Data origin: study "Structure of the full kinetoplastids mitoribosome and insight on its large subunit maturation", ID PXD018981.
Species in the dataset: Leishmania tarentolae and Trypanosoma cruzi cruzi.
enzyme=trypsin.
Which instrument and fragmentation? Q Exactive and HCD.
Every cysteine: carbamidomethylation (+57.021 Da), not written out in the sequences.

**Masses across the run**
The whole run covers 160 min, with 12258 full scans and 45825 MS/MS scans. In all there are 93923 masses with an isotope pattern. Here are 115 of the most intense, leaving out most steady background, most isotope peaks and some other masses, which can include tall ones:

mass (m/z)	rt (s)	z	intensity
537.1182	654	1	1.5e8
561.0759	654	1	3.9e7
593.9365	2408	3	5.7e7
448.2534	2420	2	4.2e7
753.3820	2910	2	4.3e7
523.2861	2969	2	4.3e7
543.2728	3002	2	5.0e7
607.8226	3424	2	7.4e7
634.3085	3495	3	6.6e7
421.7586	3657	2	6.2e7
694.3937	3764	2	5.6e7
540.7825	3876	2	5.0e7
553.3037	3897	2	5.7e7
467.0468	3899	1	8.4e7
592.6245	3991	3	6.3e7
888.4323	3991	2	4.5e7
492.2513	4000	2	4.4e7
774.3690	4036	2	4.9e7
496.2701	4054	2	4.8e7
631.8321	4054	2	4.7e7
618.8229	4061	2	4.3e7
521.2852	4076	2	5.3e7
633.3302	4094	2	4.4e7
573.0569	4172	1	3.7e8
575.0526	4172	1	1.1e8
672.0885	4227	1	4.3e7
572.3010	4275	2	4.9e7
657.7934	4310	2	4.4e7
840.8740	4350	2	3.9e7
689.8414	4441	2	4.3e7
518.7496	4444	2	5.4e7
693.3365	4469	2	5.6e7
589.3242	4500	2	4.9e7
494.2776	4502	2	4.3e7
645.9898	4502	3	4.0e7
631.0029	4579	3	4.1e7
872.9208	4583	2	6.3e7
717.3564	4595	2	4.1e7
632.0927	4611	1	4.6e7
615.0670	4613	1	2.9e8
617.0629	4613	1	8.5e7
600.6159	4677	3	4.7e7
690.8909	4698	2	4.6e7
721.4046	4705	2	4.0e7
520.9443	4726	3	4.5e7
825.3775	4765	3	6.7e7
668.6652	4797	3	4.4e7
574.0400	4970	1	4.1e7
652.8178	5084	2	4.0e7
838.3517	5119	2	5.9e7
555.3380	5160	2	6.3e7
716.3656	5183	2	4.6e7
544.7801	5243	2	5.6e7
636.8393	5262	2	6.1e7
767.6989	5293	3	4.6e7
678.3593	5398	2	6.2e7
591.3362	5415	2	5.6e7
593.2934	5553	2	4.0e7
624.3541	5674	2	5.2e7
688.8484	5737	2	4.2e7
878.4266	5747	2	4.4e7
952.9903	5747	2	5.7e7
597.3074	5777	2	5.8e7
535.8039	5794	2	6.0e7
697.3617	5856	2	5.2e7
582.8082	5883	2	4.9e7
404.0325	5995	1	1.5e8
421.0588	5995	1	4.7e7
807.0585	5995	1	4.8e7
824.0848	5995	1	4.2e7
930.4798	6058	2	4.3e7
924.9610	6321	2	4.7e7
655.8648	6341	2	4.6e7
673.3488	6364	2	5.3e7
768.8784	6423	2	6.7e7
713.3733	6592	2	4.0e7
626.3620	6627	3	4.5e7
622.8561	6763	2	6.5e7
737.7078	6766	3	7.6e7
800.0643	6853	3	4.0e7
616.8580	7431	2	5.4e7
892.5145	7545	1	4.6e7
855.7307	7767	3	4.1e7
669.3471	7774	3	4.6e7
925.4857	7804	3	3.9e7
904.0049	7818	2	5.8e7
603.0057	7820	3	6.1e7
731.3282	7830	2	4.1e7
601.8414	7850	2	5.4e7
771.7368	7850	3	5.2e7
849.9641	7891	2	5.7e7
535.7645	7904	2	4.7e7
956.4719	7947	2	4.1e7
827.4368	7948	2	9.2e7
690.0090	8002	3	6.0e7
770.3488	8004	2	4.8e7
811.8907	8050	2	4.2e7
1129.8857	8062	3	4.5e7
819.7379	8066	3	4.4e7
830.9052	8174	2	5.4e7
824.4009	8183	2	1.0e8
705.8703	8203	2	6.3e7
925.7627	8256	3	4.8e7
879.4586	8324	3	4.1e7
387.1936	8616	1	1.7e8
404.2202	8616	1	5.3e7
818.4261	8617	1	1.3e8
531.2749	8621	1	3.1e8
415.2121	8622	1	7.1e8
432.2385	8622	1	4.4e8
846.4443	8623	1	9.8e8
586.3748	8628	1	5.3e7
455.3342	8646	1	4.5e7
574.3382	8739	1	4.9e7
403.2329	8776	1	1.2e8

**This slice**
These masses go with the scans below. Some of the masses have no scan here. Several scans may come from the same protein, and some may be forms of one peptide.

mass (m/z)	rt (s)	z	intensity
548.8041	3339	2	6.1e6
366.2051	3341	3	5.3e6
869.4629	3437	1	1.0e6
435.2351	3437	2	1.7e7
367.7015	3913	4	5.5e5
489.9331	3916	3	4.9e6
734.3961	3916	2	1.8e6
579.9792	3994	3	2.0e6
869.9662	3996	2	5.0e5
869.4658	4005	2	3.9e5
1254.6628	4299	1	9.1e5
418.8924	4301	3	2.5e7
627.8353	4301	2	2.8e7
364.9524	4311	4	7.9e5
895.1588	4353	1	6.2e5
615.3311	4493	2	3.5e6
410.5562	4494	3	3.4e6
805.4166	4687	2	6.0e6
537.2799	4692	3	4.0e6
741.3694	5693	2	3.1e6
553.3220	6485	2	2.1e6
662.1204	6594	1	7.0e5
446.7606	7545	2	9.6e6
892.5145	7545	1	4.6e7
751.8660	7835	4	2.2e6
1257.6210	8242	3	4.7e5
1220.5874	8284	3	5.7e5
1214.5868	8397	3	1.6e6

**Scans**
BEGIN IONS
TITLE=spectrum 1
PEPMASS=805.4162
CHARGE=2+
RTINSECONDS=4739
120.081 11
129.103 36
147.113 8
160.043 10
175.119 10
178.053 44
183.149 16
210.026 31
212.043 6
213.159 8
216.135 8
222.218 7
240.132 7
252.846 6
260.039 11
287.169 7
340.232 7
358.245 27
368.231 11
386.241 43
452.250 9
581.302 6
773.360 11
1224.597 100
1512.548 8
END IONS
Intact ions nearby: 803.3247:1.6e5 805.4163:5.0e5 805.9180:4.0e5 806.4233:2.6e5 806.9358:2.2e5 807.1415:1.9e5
Shortlist:
* KSAVPAATMATEFSAK, 0.90
Source protein: DNA photolyase, putative (LtaPh_0903600, A0A640K9A1)
Marked peaks: 120.08 -> imm(F) | 129.10 -> y1-H2O | 147.11 -> y1 | 216.14 -> b2 | 287.17 -> b3 | 358.25 -> a4 | 368.23 -> b4-H2O | 386.24 -> b4 | 452.25 -> y4 | 581.30 -> y5 | 1224.60 -> y12

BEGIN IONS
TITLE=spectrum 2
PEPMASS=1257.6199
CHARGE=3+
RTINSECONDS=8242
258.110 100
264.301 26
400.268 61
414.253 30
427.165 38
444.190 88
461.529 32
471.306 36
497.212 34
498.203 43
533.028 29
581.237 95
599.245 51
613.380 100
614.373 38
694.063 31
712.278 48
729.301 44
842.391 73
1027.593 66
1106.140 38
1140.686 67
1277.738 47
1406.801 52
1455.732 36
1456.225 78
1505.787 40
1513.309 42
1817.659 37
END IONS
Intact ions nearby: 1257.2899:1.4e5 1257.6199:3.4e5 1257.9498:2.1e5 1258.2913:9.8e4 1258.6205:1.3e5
Shortlist:
* QEWATMLPTSAFAGLEESDEAVEHLSLVDAAAPRK as its M+1 isotope, 0.90
Source protein: DNA photolyase, putative (LtaPh_0903600, A0A640K9A1)
Marked peaks: 258.11 -> b2 | 400.27 -> y3 | 427.17 -> b3-NH3 | 444.19 -> b3 | 471.31 -> y4 | 497.21 -> b4-H2O | 498.20 -> b4-NH3 | 599.25 -> b5-NH3 | 613.38 -> y6 | 729.30 -> b6-H2O | 842.39 -> b7-H2O | 1027.59 -> y10 | 1140.69 -> y11 | 1277.74 -> y12 | 1455.73 -> y28++ | 1456.23 -> y28++ isotope

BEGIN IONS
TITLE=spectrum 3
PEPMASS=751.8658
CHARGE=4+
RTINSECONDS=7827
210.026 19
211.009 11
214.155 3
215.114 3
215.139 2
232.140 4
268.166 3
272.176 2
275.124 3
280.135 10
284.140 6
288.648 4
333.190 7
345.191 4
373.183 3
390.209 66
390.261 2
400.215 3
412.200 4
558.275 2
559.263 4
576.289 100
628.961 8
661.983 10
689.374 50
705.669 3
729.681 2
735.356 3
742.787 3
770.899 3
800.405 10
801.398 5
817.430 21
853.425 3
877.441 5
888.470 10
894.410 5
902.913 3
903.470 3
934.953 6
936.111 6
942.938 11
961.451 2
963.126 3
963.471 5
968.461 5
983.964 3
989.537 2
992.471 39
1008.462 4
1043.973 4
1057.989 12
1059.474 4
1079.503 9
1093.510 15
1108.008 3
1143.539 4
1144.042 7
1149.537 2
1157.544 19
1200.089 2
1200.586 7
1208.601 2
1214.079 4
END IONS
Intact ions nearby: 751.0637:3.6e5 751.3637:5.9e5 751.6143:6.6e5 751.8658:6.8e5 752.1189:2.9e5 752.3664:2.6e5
Shortlist:
* VPWQPSRFGRENLADDDMAQLWGTGR as its M+2 isotope, 0.90
Source protein: Uncharacterized protein (LtaPh_1507700, A0A640KDV4)
Marked peaks: 215.11 -> y2-NH3 | 232.14 -> y2 | 280.14 -> y5-NH3++ | 284.14 -> PW internal | 288.65 -> y5++ | 333.19 -> y3 | 345.19 -> y6++ | 373.18 -> y4-NH3 | 390.21 -> y4 | 400.22 -> y7-H2O++ | 412.20 -> PWQ internal | 558.28 -> y5-H2O | 559.26 -> y5-NH3 | 576.29 -> y5 | 661.98 -> b17+++ | 689.37 -> y6 | 705.67 -> b18+++ | 800.41 -> y7-NH3 | 817.43 -> y7 | 877.44 -> b15++ | 888.47 -> y8 | 934.95 -> b16++ | 936.11 -> y24+++ | 968.46 -> y25+++ | 983.96 -> b17-NH3++ | 992.47 -> b17++ | 1057.99 -> b18++ | 1093.51 -> b19++ | 1157.54 -> b20++ | 1214.08 -> b21++

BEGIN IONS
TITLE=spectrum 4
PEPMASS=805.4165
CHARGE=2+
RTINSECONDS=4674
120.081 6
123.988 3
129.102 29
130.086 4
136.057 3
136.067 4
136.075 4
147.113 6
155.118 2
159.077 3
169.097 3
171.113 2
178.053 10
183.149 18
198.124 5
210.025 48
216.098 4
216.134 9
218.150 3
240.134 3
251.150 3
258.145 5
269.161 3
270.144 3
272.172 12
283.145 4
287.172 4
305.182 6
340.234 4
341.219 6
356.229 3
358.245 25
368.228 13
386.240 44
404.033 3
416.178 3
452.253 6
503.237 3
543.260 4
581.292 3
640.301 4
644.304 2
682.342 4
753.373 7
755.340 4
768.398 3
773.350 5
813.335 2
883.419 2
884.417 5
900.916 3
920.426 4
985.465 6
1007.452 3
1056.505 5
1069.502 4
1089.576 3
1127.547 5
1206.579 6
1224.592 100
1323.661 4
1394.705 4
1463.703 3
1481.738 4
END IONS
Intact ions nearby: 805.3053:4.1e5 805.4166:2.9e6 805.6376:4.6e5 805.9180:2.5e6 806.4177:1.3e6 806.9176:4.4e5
The same precursor as scan 1. Shared peaks include that scan's b2, b3, b4, y1, y4, y5 and y12.
Shortlist:
* KSAVPAATMATEFSAK, 0.99
Source protein: DNA photolyase, putative (LtaPh_0903600, A0A640K9A1)
Marked peaks: 120.08 -> imm(F) | 129.10 -> y1-H2O | 130.09 -> y1-NH3 | 147.11 -> y1 | 159.08 -> SA internal | 169.10 -> PA internal | 171.11 -> AV internal | 198.12 -> b2-H2O | 216.13 -> b2 | 218.15 -> y2 | 240.13 -> PAA internal | 258.15 -> SAV internal | 269.16 -> b3-H2O | 270.14 -> b3-NH3 | 287.17 -> b3 | 305.18 -> y3 | 358.25 -> a4 | 368.23 -> b4-H2O | 386.24 -> b4 | 452.25 -> y4 | 543.26 -> PAATMA internal | 581.29 -> y5 | 682.34 -> y6 | 753.37 -> y7 | 884.42 -> y8 | 985.47 -> y9 | 1056.51 -> y10 | 1127.55 -> y11 | 1206.58 -> y12-H2O | 1224.59 -> y12 | 1323.66 -> y13 | 1394.71 -> y14 | 1481.74 -> y15

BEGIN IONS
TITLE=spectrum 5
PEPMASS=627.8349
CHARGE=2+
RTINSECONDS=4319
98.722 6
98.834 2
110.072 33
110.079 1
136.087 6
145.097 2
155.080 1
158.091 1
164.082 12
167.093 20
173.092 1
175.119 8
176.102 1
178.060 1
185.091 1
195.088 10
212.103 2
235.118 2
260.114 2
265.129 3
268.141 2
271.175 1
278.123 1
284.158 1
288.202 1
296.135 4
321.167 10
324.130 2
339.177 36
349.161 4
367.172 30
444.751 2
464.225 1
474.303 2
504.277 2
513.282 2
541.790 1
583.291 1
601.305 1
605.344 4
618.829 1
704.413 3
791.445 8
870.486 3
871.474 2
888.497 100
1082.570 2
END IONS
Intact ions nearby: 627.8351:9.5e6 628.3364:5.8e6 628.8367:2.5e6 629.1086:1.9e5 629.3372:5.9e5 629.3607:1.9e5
Shortlist:
* ATGHPSVMSVLR, 0.99
Source protein: Uncharacterized protein (LtaPh_1507700, A0A640KDV4)
Marked peaks: 110.07 -> imm(H) | 145.10 -> a2 | 155.08 -> b2-H2O | 158.09 -> y1-NH3 | 167.09 -> GH-CO internal | 173.09 -> b2 | 175.12 -> y1 | 185.09 -> PS internal | 195.09 -> GH internal | 212.10 -> b3-H2O | 235.12 -> HP internal | 271.18 -> y2-NH3 | 278.12 -> TGH-H2O internal | 284.16 -> PSV internal | 288.20 -> y2 | 296.14 -> TGH internal | 339.18 -> a4 | 349.16 -> b4-H2O | 367.17 -> b4 | 444.75 -> y8++ | 464.23 -> b5 | 474.30 -> y4 | 504.28 -> y9-H2O++ | 513.28 -> y9++ | 541.79 -> y10++ | 601.31 -> PSVMSV internal | 605.34 -> y5 | 618.83 -> parent-H2O++ | 704.41 -> y6 | 791.45 -> y7 | 870.49 -> y8-H2O | 871.47 -> y8-NH3 | 888.50 -> y8 | 1082.57 -> y10

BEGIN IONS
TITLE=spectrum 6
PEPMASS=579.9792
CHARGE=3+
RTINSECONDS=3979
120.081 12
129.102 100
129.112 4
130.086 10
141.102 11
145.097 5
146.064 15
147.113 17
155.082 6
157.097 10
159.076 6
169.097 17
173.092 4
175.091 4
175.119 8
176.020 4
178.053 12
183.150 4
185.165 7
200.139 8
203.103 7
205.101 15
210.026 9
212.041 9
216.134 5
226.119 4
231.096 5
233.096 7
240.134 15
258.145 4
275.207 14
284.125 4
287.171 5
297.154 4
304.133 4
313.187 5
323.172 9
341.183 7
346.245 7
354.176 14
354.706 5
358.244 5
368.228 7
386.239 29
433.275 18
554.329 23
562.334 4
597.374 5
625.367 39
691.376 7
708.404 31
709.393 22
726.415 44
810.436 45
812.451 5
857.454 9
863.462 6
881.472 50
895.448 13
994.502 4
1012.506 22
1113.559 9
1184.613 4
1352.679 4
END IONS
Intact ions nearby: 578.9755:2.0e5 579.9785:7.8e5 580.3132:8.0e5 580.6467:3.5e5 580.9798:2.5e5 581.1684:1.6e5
Against scan 4, the neutral mass is about 128.10 Da heavier. Shared peaks include scan 4's b2, b3, b4 and y1. Shifted by that mass: scan 4's y2 to 346.25 (y3 here), y3 to 433.28 (y4 here), y5 to 709.39 (y6 here), y6 to 810.44 (y7 here), y7 to 881.47 (y8 here).
Shortlist:
* KSAVPAATMATEFSAKK, 0.99
Source protein: DNA photolyase, putative (LtaPh_0903600, A0A640K9A1)
Marked peaks: 120.08 -> imm(F) | 129.10 -> y1-H2O | 130.09 -> y1-NH3 | 141.10 -> PA-CO internal | 145.10 -> AT-CO internal | 147.11 -> y1 | 155.08 -> AT-H2O internal | 159.08 -> SA internal | 169.10 -> PA internal | 173.09 -> AT internal | 200.14 -> AK internal | 203.10 -> TE-CO internal | 205.10 -> TM-CO internal | 216.13 -> b2 | 231.10 -> TE internal | 233.10 -> TM internal | 240.13 -> PAA internal | 258.15 -> SAV internal | 275.21 -> y2 | 287.17 -> b3 | 304.13 -> ATM internal | 313.19 -> b7++ | 341.18 -> PAAT internal | 346.25 -> y3 | 354.71 -> b8-H2O++ | 358.24 -> a4 | 368.23 -> b4-H2O | 386.24 -> b4 | 433.28 -> y4 | 554.33 -> b6 | 562.33 -> y5-H2O | 597.37 -> a7 | 625.37 -> b7 | 691.38 -> y6-H2O | 708.40 -> b8-H2O | 709.39 -> y6 | 726.42 -> b8 | 810.44 -> y7 | 857.45 -> b9 | 863.46 -> y8-H2O | 881.47 -> y8 | 994.50 -> y9-H2O | 1012.51 -> y9 | 1113.56 -> y10 | 1352.68 -> y13

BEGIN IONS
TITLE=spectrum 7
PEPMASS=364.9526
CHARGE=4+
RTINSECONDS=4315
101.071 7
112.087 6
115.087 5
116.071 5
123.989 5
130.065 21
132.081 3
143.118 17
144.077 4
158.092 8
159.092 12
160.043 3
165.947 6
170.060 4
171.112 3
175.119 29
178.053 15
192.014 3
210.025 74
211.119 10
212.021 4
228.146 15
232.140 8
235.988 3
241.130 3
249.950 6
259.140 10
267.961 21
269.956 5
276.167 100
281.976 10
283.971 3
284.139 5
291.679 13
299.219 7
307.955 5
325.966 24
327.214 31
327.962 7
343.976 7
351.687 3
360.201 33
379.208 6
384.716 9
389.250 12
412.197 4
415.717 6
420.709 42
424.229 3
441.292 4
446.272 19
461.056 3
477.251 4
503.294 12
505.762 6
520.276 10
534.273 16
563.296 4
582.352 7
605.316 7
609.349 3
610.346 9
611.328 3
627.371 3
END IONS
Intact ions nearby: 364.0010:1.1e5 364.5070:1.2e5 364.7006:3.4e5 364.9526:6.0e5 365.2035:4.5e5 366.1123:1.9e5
Shortlist:
* ARVPWQPSRFGR, 0.95
Source protein: Uncharacterized protein (LtaPh_1507700, A0A640KDV4)
Marked peaks: 101.07 -> imm(Q) | 112.09 -> imm(R-NH3) | 158.09 -> y1-NH3 | 159.09 -> imm(W) | 175.12 -> y1 | 211.12 -> b2-NH3 | 228.15 -> b2 | 232.14 -> y2 | 299.22 -> a3 | 327.21 -> b3 | 351.69 -> y6-NH3++ | 360.20 -> y6++ | 379.21 -> y3 | 412.20 -> PWQ internal | 415.72 -> y7-NH3++ | 424.23 -> y7++ | 582.35 -> a5 | 605.32 -> y5-NH3 | 610.35 -> b5

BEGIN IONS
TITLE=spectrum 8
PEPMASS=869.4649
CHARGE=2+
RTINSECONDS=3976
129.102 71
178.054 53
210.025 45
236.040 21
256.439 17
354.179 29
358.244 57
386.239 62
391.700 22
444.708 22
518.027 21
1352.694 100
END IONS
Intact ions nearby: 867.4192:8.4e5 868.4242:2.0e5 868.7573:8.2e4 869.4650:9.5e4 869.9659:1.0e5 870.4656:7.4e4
Shortlist:
* KSAVPAATMATEFSAKK, 0.60
* something else, 0.40
Source protein: DNA photolyase, putative (LtaPh_0903600, A0A640K9A1), if the peptide is right
Marked peaks: 129.10 -> y1-H2O | 358.24 -> a4 | 386.24 -> b4 | 1352.69 -> y13

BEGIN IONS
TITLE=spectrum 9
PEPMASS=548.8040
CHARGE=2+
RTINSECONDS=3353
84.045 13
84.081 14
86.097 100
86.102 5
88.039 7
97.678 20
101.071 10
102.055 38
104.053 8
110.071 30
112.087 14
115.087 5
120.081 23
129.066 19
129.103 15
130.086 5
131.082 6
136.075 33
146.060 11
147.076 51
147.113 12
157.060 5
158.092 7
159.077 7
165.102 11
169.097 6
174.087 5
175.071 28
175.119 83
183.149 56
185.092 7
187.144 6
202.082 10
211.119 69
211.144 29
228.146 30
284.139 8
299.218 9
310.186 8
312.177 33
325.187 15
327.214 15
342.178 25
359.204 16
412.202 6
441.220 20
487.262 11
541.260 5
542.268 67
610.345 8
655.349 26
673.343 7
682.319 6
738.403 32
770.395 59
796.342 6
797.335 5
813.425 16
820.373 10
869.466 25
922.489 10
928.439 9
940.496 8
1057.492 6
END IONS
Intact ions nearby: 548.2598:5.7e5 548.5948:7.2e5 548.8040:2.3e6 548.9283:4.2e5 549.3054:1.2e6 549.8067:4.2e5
Relative to scan 7, the neutral mass is about 360.19 Da lighter. The peaks in common include that scan's b2, b3, b5 and y1.
Shortlist:
* ARVPWQPSR, 0.99
Source protein: Uncharacterized protein (LtaPh_1507700, A0A640KDV4)
Marked peaks: 84.05 -> imm(Q-NH3) | 101.07 -> imm(Q) | 112.09 -> imm(R-NH3) | 158.09 -> y1-NH3 | 175.12 -> y1 | 211.12 -> b2-NH3 | 228.15 -> b2 | 299.22 -> a3 | 310.19 -> b3-NH3 | 327.21 -> b3 | 342.18 -> y3-NH3 | 359.20 -> y3 | 487.26 -> y4 | 610.35 -> b5 | 673.34 -> y5 | 738.40 -> b6 | 770.40 -> y6 | 869.47 -> y7 | 922.49 -> b8
Probable second peptide in the scan: SSPLNSEDGTITEHR (3+, m/z 548.26): 175.07 -> b2 | 312.18 -> y2 | 441.22 -> y3 | 542.27 -> y4 | 655.35 -> y5 | 813.43 -> y7 | 1057.49 -> y9

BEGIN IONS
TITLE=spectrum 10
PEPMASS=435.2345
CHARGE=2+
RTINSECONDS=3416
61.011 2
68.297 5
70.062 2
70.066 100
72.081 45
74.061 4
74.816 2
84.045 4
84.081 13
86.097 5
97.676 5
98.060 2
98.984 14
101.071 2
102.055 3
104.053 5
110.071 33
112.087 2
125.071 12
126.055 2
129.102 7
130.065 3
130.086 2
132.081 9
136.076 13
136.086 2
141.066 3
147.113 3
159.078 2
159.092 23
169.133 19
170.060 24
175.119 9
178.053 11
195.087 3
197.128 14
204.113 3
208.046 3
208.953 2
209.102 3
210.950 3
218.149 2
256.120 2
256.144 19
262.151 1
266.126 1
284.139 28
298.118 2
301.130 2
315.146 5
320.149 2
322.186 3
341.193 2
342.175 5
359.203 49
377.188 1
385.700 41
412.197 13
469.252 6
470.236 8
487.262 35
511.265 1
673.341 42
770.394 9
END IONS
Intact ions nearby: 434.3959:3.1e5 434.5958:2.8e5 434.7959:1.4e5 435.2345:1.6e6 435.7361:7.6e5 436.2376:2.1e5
Relative to scan 9, this peptide measures about 227.14 Da lighter. Recurring here: that scan's y1, y3, y4, y5 and y6. Shifted by that mass: that scan's b6 to 511.27 (b4 here).
Shortlist:
* VPWQPSR, 0.99
Source protein: Uncharacterized protein (LtaPh_1507700, A0A640KDV4)
Marked peaks: 70.07 -> imm(P) | 72.08 -> imm(V) | 84.05 -> imm(Q-NH3) | 101.07 -> imm(Q) | 112.09 -> imm(R-NH3) | 159.09 -> imm(W) | 169.13 -> a2 | 175.12 -> y1 | 197.13 -> b2 | 256.14 -> PW-CO internal | 262.15 -> y2 | 284.14 -> PW internal | 315.15 -> WQ internal | 341.19 -> y3-H2O | 342.18 -> y3-NH3 | 359.20 -> y3 | 377.19 -> y6-NH3++ | 385.70 -> y6++ | 412.20 -> PWQ internal | 469.25 -> y4-H2O | 470.24 -> y4-NH3 | 487.26 -> y4 | 511.27 -> b4 | 673.34 -> y5 | 770.39 -> y6

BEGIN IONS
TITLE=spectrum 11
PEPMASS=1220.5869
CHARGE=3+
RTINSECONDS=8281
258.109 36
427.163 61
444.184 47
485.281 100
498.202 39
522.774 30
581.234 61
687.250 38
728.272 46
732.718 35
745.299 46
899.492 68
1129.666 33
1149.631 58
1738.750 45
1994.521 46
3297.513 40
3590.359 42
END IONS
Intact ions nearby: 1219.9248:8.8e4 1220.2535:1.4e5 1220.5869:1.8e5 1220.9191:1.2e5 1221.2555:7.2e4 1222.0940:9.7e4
Shortlist:
* QEWATM[Oxidation]LPTSAFAGLEESDEAVEHLSLVDAAAPR as its M+2 isotope, 0.60
* something else, 0.40
Source protein: DNA photolyase, putative (LtaPh_0903600, A0A640K9A1), if the peptide is right
Marked peaks: 258.11 -> b2 | 427.16 -> b3-NH3 | 444.18 -> b3 | 485.28 -> y5 | 498.20 -> b4-NH3 | 745.30 -> b6-H2O | 899.49 -> y9 | 1149.63 -> y11 | 3297.51 -> b31-H2O

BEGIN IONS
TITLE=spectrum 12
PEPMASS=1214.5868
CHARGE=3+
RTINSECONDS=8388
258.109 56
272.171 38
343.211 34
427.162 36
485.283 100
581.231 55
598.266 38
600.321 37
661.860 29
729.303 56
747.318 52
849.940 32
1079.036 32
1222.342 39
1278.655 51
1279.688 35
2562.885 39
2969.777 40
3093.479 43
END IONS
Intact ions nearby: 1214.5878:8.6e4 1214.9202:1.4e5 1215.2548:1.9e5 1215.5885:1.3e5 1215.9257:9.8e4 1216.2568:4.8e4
Shortlist:
* QEWATMLPTSAFAGLEESDEAVEHLSLVDAAAPR, 0.60
* something else, 0.40
Source protein: DNA photolyase, putative (LtaPh_0903600, A0A640K9A1), if the peptide is right
Marked peaks: 258.11 -> b2 | 272.17 -> y2 | 343.21 -> y3 | 427.16 -> b3-NH3 | 485.28 -> y5 | 598.27 -> b5-H2O | 600.32 -> y6 | 729.30 -> b6-H2O | 747.32 -> b6 | 1278.66 -> y12

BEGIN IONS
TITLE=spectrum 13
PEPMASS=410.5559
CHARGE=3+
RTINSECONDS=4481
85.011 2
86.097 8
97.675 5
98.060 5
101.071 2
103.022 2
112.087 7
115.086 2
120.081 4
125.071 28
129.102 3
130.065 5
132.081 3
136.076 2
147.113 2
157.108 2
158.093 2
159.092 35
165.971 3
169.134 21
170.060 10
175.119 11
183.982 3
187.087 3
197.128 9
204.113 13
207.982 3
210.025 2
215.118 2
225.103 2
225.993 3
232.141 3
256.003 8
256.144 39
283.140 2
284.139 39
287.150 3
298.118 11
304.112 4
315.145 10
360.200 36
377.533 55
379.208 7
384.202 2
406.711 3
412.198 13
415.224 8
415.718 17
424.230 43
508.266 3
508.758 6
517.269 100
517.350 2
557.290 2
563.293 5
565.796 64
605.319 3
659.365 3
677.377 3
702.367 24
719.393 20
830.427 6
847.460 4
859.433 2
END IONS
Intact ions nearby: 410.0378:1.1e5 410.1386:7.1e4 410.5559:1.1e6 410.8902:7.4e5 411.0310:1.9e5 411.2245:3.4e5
Relative to scan 7, this peptide measures about 227.14 Da lighter. Recurring here: scan 7's y1, y2, y3, y6++ and y7++.
Shortlist:
* VPWQPSRFGR, 0.99
Source protein: Uncharacterized protein (LtaPh_1507700, A0A640KDV4)
Marked peaks: 101.07 -> imm(Q) | 112.09 -> imm(R-NH3) | 120.08 -> imm(F) | 157.11 -> y1-H2O | 158.09 -> y1-NH3 | 159.09 -> imm(W) | 169.13 -> a2 | 175.12 -> y1 | 197.13 -> b2 | 232.14 -> y2 | 256.14 -> PW-CO internal | 284.14 -> PW internal | 287.15 -> WQ-CO internal | 315.15 -> WQ internal | 360.20 -> y6++ | 377.53 -> y9+++ | 379.21 -> y3 | 412.20 -> PWQ internal | 415.22 -> y7-H2O++ | 415.72 -> y7-NH3++ | 424.23 -> y7++ | 508.27 -> y8-H2O++ | 508.76 -> y8-NH3++ | 517.27 -> y8++ | 565.80 -> y9++ | 605.32 -> y5-NH3 | 702.37 -> y6-NH3 | 719.39 -> y6 | 830.43 -> y7-NH3 | 847.46 -> y7

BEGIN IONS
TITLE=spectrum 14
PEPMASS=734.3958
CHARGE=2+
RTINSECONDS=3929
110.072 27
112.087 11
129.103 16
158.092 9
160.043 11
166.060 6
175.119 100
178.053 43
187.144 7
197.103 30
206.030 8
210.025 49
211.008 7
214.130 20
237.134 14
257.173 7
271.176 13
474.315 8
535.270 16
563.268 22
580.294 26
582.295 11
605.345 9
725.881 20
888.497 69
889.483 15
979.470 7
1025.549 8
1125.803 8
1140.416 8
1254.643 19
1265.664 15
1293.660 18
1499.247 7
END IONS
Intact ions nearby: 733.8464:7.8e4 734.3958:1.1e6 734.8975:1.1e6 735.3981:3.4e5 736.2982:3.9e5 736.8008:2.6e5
Against scan 5, the neutral mass is about 213.12 Da heavier. Recurring here: scan 5's y1, y5 and y8. Moved by the same mass: that scan's b4 to 580.29 (b6 here).
Shortlist:
* GRATGHPSVMSVLR, 0.90
Source protein: Uncharacterized protein (LtaPh_1507700, A0A640KDV4)
Marked peaks: 110.07 -> imm(H) | 112.09 -> imm(R-NH3) | 158.09 -> y1-NH3 | 175.12 -> y1 | 197.10 -> b2-NH3 | 214.13 -> b2 | 257.17 -> a3 | 271.18 -> y2-NH3 | 563.27 -> b6-NH3 | 580.29 -> b6 | 605.35 -> y5 | 725.88 -> parent-NH3++ | 888.50 -> y8 | 1025.55 -> y9 | 1254.64 -> y12 | 1293.66 -> b13

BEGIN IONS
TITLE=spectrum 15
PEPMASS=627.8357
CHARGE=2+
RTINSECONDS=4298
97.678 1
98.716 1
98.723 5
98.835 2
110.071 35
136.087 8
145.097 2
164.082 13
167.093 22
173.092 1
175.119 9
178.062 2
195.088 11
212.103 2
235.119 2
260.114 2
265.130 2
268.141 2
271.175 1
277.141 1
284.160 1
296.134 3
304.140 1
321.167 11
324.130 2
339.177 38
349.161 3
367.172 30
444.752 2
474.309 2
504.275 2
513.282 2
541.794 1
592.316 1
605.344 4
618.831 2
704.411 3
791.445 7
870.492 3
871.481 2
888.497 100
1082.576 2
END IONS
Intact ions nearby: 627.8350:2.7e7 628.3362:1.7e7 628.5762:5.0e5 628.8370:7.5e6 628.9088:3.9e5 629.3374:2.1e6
The same precursor as scan 5 and at about the same time. Recurring here: that scan's y5, y6, y7, y8, y8++, y9++, y10 and y10++.
Shortlist:
* ATGHPSVMSVLR, 0.99
Source protein: Uncharacterized protein (LtaPh_1507700, A0A640KDV4)
Marked peaks: 110.07 -> imm(H) | 145.10 -> a2 | 167.09 -> GH-CO internal | 173.09 -> b2 | 175.12 -> y1 | 195.09 -> GH internal | 212.10 -> b3-H2O | 235.12 -> HP internal | 271.18 -> y2-NH3 | 284.16 -> PSV internal | 296.13 -> TGH internal | 339.18 -> a4 | 349.16 -> b4-H2O | 367.17 -> b4 | 444.75 -> y8++ | 504.28 -> y9-H2O++ | 513.28 -> y9++ | 541.79 -> y10++ | 592.32 -> y11++ | 605.34 -> y5 | 618.83 -> parent-H2O++ | 704.41 -> y6 | 791.45 -> y7 | 870.49 -> y8-H2O | 888.50 -> y8 | 1082.58 -> y10

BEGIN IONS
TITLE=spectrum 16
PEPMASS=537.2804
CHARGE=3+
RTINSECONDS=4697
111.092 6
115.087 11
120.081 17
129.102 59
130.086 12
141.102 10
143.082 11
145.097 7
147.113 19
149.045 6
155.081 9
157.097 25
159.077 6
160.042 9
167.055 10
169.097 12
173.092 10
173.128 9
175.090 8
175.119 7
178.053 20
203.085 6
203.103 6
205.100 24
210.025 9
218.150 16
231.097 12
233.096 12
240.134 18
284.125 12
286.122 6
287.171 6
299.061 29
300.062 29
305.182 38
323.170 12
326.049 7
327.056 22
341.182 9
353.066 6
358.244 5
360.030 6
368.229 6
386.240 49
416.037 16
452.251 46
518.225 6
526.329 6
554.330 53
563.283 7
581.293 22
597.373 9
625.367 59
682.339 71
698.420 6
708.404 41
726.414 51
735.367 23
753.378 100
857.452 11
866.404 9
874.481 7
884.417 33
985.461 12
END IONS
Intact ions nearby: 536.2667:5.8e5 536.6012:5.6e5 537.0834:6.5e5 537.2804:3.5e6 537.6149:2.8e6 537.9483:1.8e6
Same neutral mass as scan 4, at another charge and at about the same time. Recurring here: scan 4's y2, y3, y4, y5, y6, y7, y8 and y9.
Shortlist:
* KSAVPAATMATEFSAK, 0.99
Source protein: DNA photolyase, putative (LtaPh_0903600, A0A640K9A1)
Marked peaks: 115.09 -> AA-CO internal | 120.08 -> imm(F) | 129.10 -> y1-H2O | 130.09 -> y1-NH3 | 141.10 -> PA-CO internal | 143.08 -> AA internal | 145.10 -> AT-CO internal | 147.11 -> y1 | 155.08 -> AT-H2O internal | 159.08 -> SA internal | 169.10 -> PA internal | 173.09 -> AT internal | 175.09 -> MA-CO internal | 203.09 -> MA internal | 203.10 -> TE-CO internal | 205.10 -> TM-CO internal | 218.15 -> y2 | 231.10 -> TE internal | 233.10 -> TM internal | 240.13 -> PAA internal | 287.17 -> b3 | 305.18 -> y3 | 341.18 -> PAAT internal | 358.24 -> a4 | 368.23 -> b4-H2O | 386.24 -> b4 | 452.25 -> y4 | 554.33 -> b6 | 563.28 -> y5-H2O | 581.29 -> y5 | 597.37 -> a7 | 625.37 -> b7 | 682.34 -> y6 | 698.42 -> a8 | 708.40 -> b8-H2O | 726.41 -> b8 | 735.37 -> y7-H2O | 753.38 -> y7 | 857.45 -> b9 | 866.40 -> y8-H2O | 884.42 -> y8 | 985.46 -> y9

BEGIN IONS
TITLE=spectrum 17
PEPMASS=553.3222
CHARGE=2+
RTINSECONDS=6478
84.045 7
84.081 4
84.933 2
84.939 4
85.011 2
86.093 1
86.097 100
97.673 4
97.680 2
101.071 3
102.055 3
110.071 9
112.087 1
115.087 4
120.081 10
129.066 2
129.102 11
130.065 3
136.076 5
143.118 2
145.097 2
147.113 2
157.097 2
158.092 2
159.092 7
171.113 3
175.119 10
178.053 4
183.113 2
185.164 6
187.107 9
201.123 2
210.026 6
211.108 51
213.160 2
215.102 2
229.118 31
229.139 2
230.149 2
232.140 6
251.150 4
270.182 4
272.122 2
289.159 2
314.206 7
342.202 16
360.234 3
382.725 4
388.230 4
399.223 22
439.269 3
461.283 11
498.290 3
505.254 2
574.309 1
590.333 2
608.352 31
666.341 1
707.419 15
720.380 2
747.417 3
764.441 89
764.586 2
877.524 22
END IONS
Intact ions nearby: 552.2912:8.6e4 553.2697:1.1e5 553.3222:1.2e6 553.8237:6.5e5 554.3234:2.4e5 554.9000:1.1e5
Shortlist:
* [Acetyl]-SVIGVFTKGR, 0.99
Source protein: Uncharacterized protein (LtaPh_1507700, A0A640KDV4)
Marked peaks: 84.08 -> imm(K-NH3) | 86.10 -> imm(L/I) | 102.06 -> a1 | 112.09 -> imm(R-NH3) | 120.08 -> imm(F) | 129.10 -> GV-CO internal | 143.12 -> IG-CO internal | 157.10 -> GV internal | 158.09 -> y1-NH3 | 171.11 -> IG internal | 175.12 -> y1 | 185.16 -> VI-CO internal | 201.12 -> a2 | 211.11 -> b2-H2O | 213.16 -> VI internal | 229.12 -> b2 | 230.15 -> TK internal | 232.14 -> y2 | 270.18 -> VIG internal | 314.21 -> a3 | 342.20 -> b3 | 360.23 -> y3 | 382.73 -> y7++ | 399.22 -> b4 | 439.27 -> y8++ | 461.28 -> y4 | 498.29 -> b5 | 608.35 -> y5 | 707.42 -> y6 | 747.42 -> y7-NH3 | 764.44 -> y7 | 877.52 -> y8

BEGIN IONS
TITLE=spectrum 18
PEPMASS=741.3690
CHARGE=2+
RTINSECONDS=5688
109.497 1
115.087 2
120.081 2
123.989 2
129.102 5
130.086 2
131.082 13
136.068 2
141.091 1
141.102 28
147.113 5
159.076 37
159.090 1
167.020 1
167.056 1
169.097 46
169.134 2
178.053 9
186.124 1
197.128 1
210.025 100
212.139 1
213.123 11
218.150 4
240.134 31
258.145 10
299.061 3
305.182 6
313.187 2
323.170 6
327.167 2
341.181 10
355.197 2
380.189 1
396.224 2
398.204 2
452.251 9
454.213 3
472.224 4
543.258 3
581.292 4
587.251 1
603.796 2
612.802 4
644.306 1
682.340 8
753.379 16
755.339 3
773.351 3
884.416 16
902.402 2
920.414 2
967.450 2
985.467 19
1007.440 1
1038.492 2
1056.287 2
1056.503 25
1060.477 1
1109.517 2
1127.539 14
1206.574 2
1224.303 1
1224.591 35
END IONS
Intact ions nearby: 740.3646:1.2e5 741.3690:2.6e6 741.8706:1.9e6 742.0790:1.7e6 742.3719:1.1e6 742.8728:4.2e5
Against scan 1, this peptide measures about 128.09 Da lighter. The peaks in common include that scan's y1, y4, y5 and y12. Moved by the same mass: that scan's b3 to 159.08 (b2 here), b4 to 258.15 (b3 here).
Shortlist:
* SAVPAATMATEFSAK, 0.99
Source protein: DNA photolyase, putative (LtaPh_0903600, A0A640K9A1)
Marked peaks: 120.08 -> imm(F) | 129.10 -> y1-H2O | 130.09 -> y1-NH3 | 131.08 -> a2 | 141.10 -> PA-CO internal | 147.11 -> y1 | 159.08 -> b2 | 169.10 -> PA internal | 169.13 -> VP-CO internal | 197.13 -> VP internal | 218.15 -> y2 | 240.13 -> b3-H2O | 258.15 -> b3 | 305.18 -> y3 | 341.18 -> PAAT internal | 355.20 -> b4 | 452.25 -> y4 | 472.22 -> PAATM internal | 543.26 -> PAATMA internal | 581.29 -> y5 | 603.80 -> y12-H2O++ | 612.80 -> y12++ | 682.34 -> y6 | 753.38 -> y7 | 884.42 -> y8 | 967.45 -> y9-H2O | 985.47 -> y9 | 1038.49 -> y10-H2O | 1056.50 -> y10 | 1127.54 -> y11 | 1206.57 -> y12-H2O | 1224.59 -> y12

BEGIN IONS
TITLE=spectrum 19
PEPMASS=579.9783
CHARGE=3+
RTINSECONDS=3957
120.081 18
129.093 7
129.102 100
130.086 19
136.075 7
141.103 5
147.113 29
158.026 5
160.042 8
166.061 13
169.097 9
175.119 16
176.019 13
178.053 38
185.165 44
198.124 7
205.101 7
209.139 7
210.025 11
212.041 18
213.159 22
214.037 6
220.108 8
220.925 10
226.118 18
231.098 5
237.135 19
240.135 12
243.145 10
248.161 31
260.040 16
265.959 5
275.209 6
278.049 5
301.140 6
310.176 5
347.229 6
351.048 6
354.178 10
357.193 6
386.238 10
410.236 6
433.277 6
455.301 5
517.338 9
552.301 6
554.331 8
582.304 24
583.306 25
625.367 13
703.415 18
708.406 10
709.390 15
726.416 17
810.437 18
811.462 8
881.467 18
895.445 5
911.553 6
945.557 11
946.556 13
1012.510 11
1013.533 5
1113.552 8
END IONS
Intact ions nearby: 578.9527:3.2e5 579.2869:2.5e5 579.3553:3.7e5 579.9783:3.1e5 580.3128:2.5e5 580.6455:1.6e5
Same precursor as scan 6 and at about the same time. The peaks in common include that scan's y1, y2, y4, y6, y7, y8, y9 and y10.
Shortlist:
* KSAVPAATMATEFSAKK, 0.99
Source protein: DNA photolyase, putative (LtaPh_0903600, A0A640K9A1)
Marked peaks: 120.08 -> imm(F) | 129.10 -> y1-H2O | 130.09 -> y1-NH3 | 147.11 -> y1 | 198.12 -> b2-H2O | 240.14 -> PAA internal | 275.21 -> y2 | 386.24 -> b4 | 433.28 -> y4 | 554.33 -> b6 | 625.37 -> b7 | 708.41 -> b8-H2O | 709.39 -> y6 | 726.42 -> b8 | 810.44 -> y7 | 881.47 -> y8 | 1012.51 -> y9 | 1113.55 -> y10

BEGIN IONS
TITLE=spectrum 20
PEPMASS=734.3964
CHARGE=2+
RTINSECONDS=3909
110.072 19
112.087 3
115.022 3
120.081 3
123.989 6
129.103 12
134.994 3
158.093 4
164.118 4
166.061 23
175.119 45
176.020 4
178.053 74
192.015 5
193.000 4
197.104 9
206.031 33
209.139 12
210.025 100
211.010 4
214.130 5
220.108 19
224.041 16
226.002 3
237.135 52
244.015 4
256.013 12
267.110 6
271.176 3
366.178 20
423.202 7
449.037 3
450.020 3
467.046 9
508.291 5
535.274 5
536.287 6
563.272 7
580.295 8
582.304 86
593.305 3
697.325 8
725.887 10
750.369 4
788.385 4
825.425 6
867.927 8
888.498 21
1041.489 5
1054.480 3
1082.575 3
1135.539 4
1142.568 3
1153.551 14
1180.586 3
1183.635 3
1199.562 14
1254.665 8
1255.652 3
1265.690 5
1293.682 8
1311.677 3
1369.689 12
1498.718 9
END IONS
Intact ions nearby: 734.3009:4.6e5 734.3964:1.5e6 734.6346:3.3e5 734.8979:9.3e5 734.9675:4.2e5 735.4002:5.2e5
The same precursor as scan 14 and at about the same time. Recurring here: that scan's b2, b6, b13, y1, y8 and y12.
Shortlist:
* GRATGHPSVMSVLR, 0.90
Source protein: Uncharacterized protein (LtaPh_1507700, A0A640KDV4)
Marked peaks: 110.07 -> imm(H) | 112.09 -> imm(R-NH3) | 158.09 -> y1-NH3 | 175.12 -> y1 | 197.10 -> b2-NH3 | 214.13 -> b2 | 271.18 -> y2-NH3 | 563.27 -> b6-NH3 | 580.30 -> b6 | 725.89 -> parent-NH3++ | 888.50 -> y8 | 1082.58 -> y10 | 1180.59 -> b12 | 1183.64 -> y11 | 1254.67 -> y12 | 1293.68 -> b13

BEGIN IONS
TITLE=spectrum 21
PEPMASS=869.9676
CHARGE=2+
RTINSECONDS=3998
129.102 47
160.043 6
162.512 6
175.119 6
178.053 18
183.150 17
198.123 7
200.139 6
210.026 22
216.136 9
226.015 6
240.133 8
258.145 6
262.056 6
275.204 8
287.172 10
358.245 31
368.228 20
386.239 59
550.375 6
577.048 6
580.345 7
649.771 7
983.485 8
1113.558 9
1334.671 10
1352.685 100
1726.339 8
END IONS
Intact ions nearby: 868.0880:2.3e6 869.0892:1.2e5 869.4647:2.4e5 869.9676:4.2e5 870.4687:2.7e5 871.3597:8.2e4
Shortlist:
* KSAVPAATMATEFSAKK as its M+1 isotope, 0.90
Source protein: DNA photolyase, putative (LtaPh_0903600, A0A640K9A1)
Marked peaks: 129.10 -> y1-H2O | 198.12 -> b2-H2O | 200.14 -> AK internal | 216.14 -> b2 | 240.13 -> PAA internal | 258.15 -> SAV internal | 275.20 -> y2 | 287.17 -> b3 | 358.25 -> a4 | 368.23 -> b4-H2O | 386.24 -> b4 | 580.35 -> y5 | 1113.56 -> y10 | 1334.67 -> y13-H2O | 1352.69 -> y13

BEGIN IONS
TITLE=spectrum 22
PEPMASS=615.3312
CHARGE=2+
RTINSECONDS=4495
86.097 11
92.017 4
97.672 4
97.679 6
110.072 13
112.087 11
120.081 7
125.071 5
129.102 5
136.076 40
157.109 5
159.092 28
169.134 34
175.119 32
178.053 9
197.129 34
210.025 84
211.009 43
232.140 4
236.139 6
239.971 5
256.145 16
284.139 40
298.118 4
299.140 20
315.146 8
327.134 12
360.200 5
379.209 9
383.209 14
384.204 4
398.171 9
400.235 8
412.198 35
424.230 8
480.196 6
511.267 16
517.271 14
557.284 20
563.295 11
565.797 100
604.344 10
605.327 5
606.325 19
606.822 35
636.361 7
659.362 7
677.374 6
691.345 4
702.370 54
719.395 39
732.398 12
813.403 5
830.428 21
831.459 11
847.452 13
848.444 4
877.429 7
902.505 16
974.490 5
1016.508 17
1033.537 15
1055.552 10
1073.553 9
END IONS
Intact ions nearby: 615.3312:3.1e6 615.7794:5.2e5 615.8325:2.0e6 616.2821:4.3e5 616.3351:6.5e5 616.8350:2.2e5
The same neutral mass as scan 13, in a different charge state and at about the same time. The peaks in common include that scan's y2, y3, y6, y6++, y7, y7++, y8++ and y9++.
Shortlist:
* VPWQPSRFGR, 0.99
Source protein: Uncharacterized protein (LtaPh_1507700, A0A640KDV4)
Marked peaks: 112.09 -> imm(R-NH3) | 120.08 -> imm(F) | 157.11 -> y1-H2O | 159.09 -> imm(W) | 169.13 -> a2 | 175.12 -> y1 | 197.13 -> b2 | 232.14 -> y2 | 256.15 -> PW-CO internal | 284.14 -> PW internal | 315.15 -> WQ internal | 360.20 -> y6++ | 379.21 -> y3 | 383.21 -> b3 | 412.20 -> PWQ internal | 424.23 -> y7++ | 511.27 -> b4 | 517.27 -> y8++ | 557.28 -> y9-NH3++ | 565.80 -> y9++ | 606.33 -> parent-H2O++ | 606.82 -> parent-NH3++ | 702.37 -> y6-NH3 | 719.40 -> y6 | 830.43 -> y7-NH3 | 847.45 -> y7 | 1016.51 -> y8-NH3 | 1033.54 -> y8 | 1055.55 -> b9

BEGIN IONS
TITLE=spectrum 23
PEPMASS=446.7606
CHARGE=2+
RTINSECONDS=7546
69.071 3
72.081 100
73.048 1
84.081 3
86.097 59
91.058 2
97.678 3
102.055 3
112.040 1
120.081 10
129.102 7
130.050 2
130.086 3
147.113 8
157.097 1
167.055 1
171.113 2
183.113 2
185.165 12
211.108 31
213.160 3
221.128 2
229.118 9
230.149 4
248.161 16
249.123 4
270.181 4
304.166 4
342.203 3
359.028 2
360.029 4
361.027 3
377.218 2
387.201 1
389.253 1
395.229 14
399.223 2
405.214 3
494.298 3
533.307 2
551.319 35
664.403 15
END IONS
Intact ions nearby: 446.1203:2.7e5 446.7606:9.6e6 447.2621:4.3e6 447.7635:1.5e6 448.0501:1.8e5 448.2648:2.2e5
Against scan 17, the neutral mass is about 213.12 Da lighter. The peaks in common include that scan's b2, b3 and b4. Moved by the same mass: scan 17's y3 to 147.11 (y1 here), y4 to 248.16 (y2 here), y5 to 395.23 (y3 here), y6 to 494.30 (y4 here), y7 to 551.32 (y5 here).
Shortlist:
* [Acetyl]-SVIGVFTK, 0.99
Source protein: Uncharacterized protein (LtaPh_1507700, A0A640KDV4)
Marked peaks: 72.08 -> imm(V) | 84.08 -> imm(K-NH3) | 86.10 -> imm(L/I) | 102.06 -> a1 | 120.08 -> imm(F) | 129.10 -> y1-H2O | 130.05 -> b1 | 130.09 -> y1-NH3 | 147.11 -> y1 | 157.10 -> GV internal | 171.11 -> IG internal | 185.17 -> VI-CO internal | 211.11 -> b2-H2O | 213.16 -> VI internal | 221.13 -> FT-CO internal | 229.12 -> b2 | 230.15 -> y2-H2O | 248.16 -> y2 | 249.12 -> FT internal | 270.18 -> VIG internal | 304.17 -> GVF internal | 342.20 -> b3 | 377.22 -> y3-H2O | 395.23 -> y3 | 399.22 -> b4 | 405.21 -> GVFT internal | 494.30 -> y4 | 533.31 -> y5-H2O | 551.32 -> y5 | 664.40 -> y6

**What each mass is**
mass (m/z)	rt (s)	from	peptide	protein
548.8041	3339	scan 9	ARVPWQPSR	Uncharacterized protein (A0A640KDV4)
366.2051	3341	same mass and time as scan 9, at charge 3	ARVPWQPSR	Uncharacterized protein (A0A640KDV4)
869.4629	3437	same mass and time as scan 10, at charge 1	VPWQPSR	Uncharacterized protein (A0A640KDV4)
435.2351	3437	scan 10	VPWQPSR	Uncharacterized protein (A0A640KDV4)
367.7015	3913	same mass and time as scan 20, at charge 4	GRATGHPSVMSVLR	Uncharacterized protein (A0A640KDV4)
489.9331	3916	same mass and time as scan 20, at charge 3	GRATGHPSVMSVLR	Uncharacterized protein (A0A640KDV4)
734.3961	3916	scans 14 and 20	GRATGHPSVMSVLR	Uncharacterized protein (A0A640KDV4)
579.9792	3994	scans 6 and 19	KSAVPAATMATEFSAKK	DNA photolyase, putative (A0A640K9A1)
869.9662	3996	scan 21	KSAVPAATMATEFSAKK as its M+1 isotope	DNA photolyase, putative (A0A640K9A1)
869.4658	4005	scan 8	KSAVPAATMATEFSAKK (uncertain)	DNA photolyase, putative (A0A640K9A1), if the peptide is right
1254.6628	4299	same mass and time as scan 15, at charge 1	ATGHPSVMSVLR	Uncharacterized protein (A0A640KDV4)
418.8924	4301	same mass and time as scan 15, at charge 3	ATGHPSVMSVLR	Uncharacterized protein (A0A640KDV4)
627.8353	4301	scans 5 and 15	ATGHPSVMSVLR	Uncharacterized protein (A0A640KDV4)
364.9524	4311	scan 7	ARVPWQPSRFGR	Uncharacterized protein (A0A640KDV4)
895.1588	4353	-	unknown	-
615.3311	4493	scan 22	VPWQPSRFGR	Uncharacterized protein (A0A640KDV4)
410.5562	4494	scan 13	VPWQPSRFGR	Uncharacterized protein (A0A640KDV4)
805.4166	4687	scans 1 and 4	KSAVPAATMATEFSAK	DNA photolyase, putative (A0A640K9A1)
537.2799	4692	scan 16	KSAVPAATMATEFSAK	DNA photolyase, putative (A0A640K9A1)
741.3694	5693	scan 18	SAVPAATMATEFSAK	DNA photolyase, putative (A0A640K9A1)
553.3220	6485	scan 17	[Acetyl]-SVIGVFTKGR	Uncharacterized protein (A0A640KDV4)
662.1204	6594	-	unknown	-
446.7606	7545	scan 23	[Acetyl]-SVIGVFTK	Uncharacterized protein (A0A640KDV4)
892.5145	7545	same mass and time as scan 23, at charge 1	[Acetyl]-SVIGVFTK	Uncharacterized protein (A0A640KDV4)
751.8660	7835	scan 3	VPWQPSRFGRENLADDDMAQLWGTGR as its M+2 isotope	Uncharacterized protein (A0A640KDV4)
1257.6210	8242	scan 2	QEWATMLPTSAFAGLEESDEAVEHLSLVDAAAPRK as its M+1 isotope	DNA photolyase, putative (A0A640K9A1)
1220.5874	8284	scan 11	QEWATM[Oxidation]LPTSAFAGLEESDEAVEHLSLVDAAAPR as its M+2 isotope (uncertain)	DNA photolyase, putative (A0A640K9A1), if the peptide is right
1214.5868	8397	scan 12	QEWATMLPTSAFAGLEESDEAVEHLSLVDAAAPR (uncertain)	DNA photolyase, putative (A0A640K9A1), if the peptide is right

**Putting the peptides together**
- Scans 1, 2, 4, 6, 16, 18, 19 and 21: 4 peptides of DNA photolyase, putative (LtaPh_0903600, A0A640K9A1). These scans cover residues 1025-1075 of its 1078 residues. Scans 8, 11 and 12 may belong here too.
- Scans 3, 5, 7, 9, 10, 13, 14, 15, 17, 20, 22 and 23: 9 peptides of Uncharacterized protein (LtaPh_1507700, A0A640KDV4). These scans cover residues 2-23 and 28-55 of its 655 residues.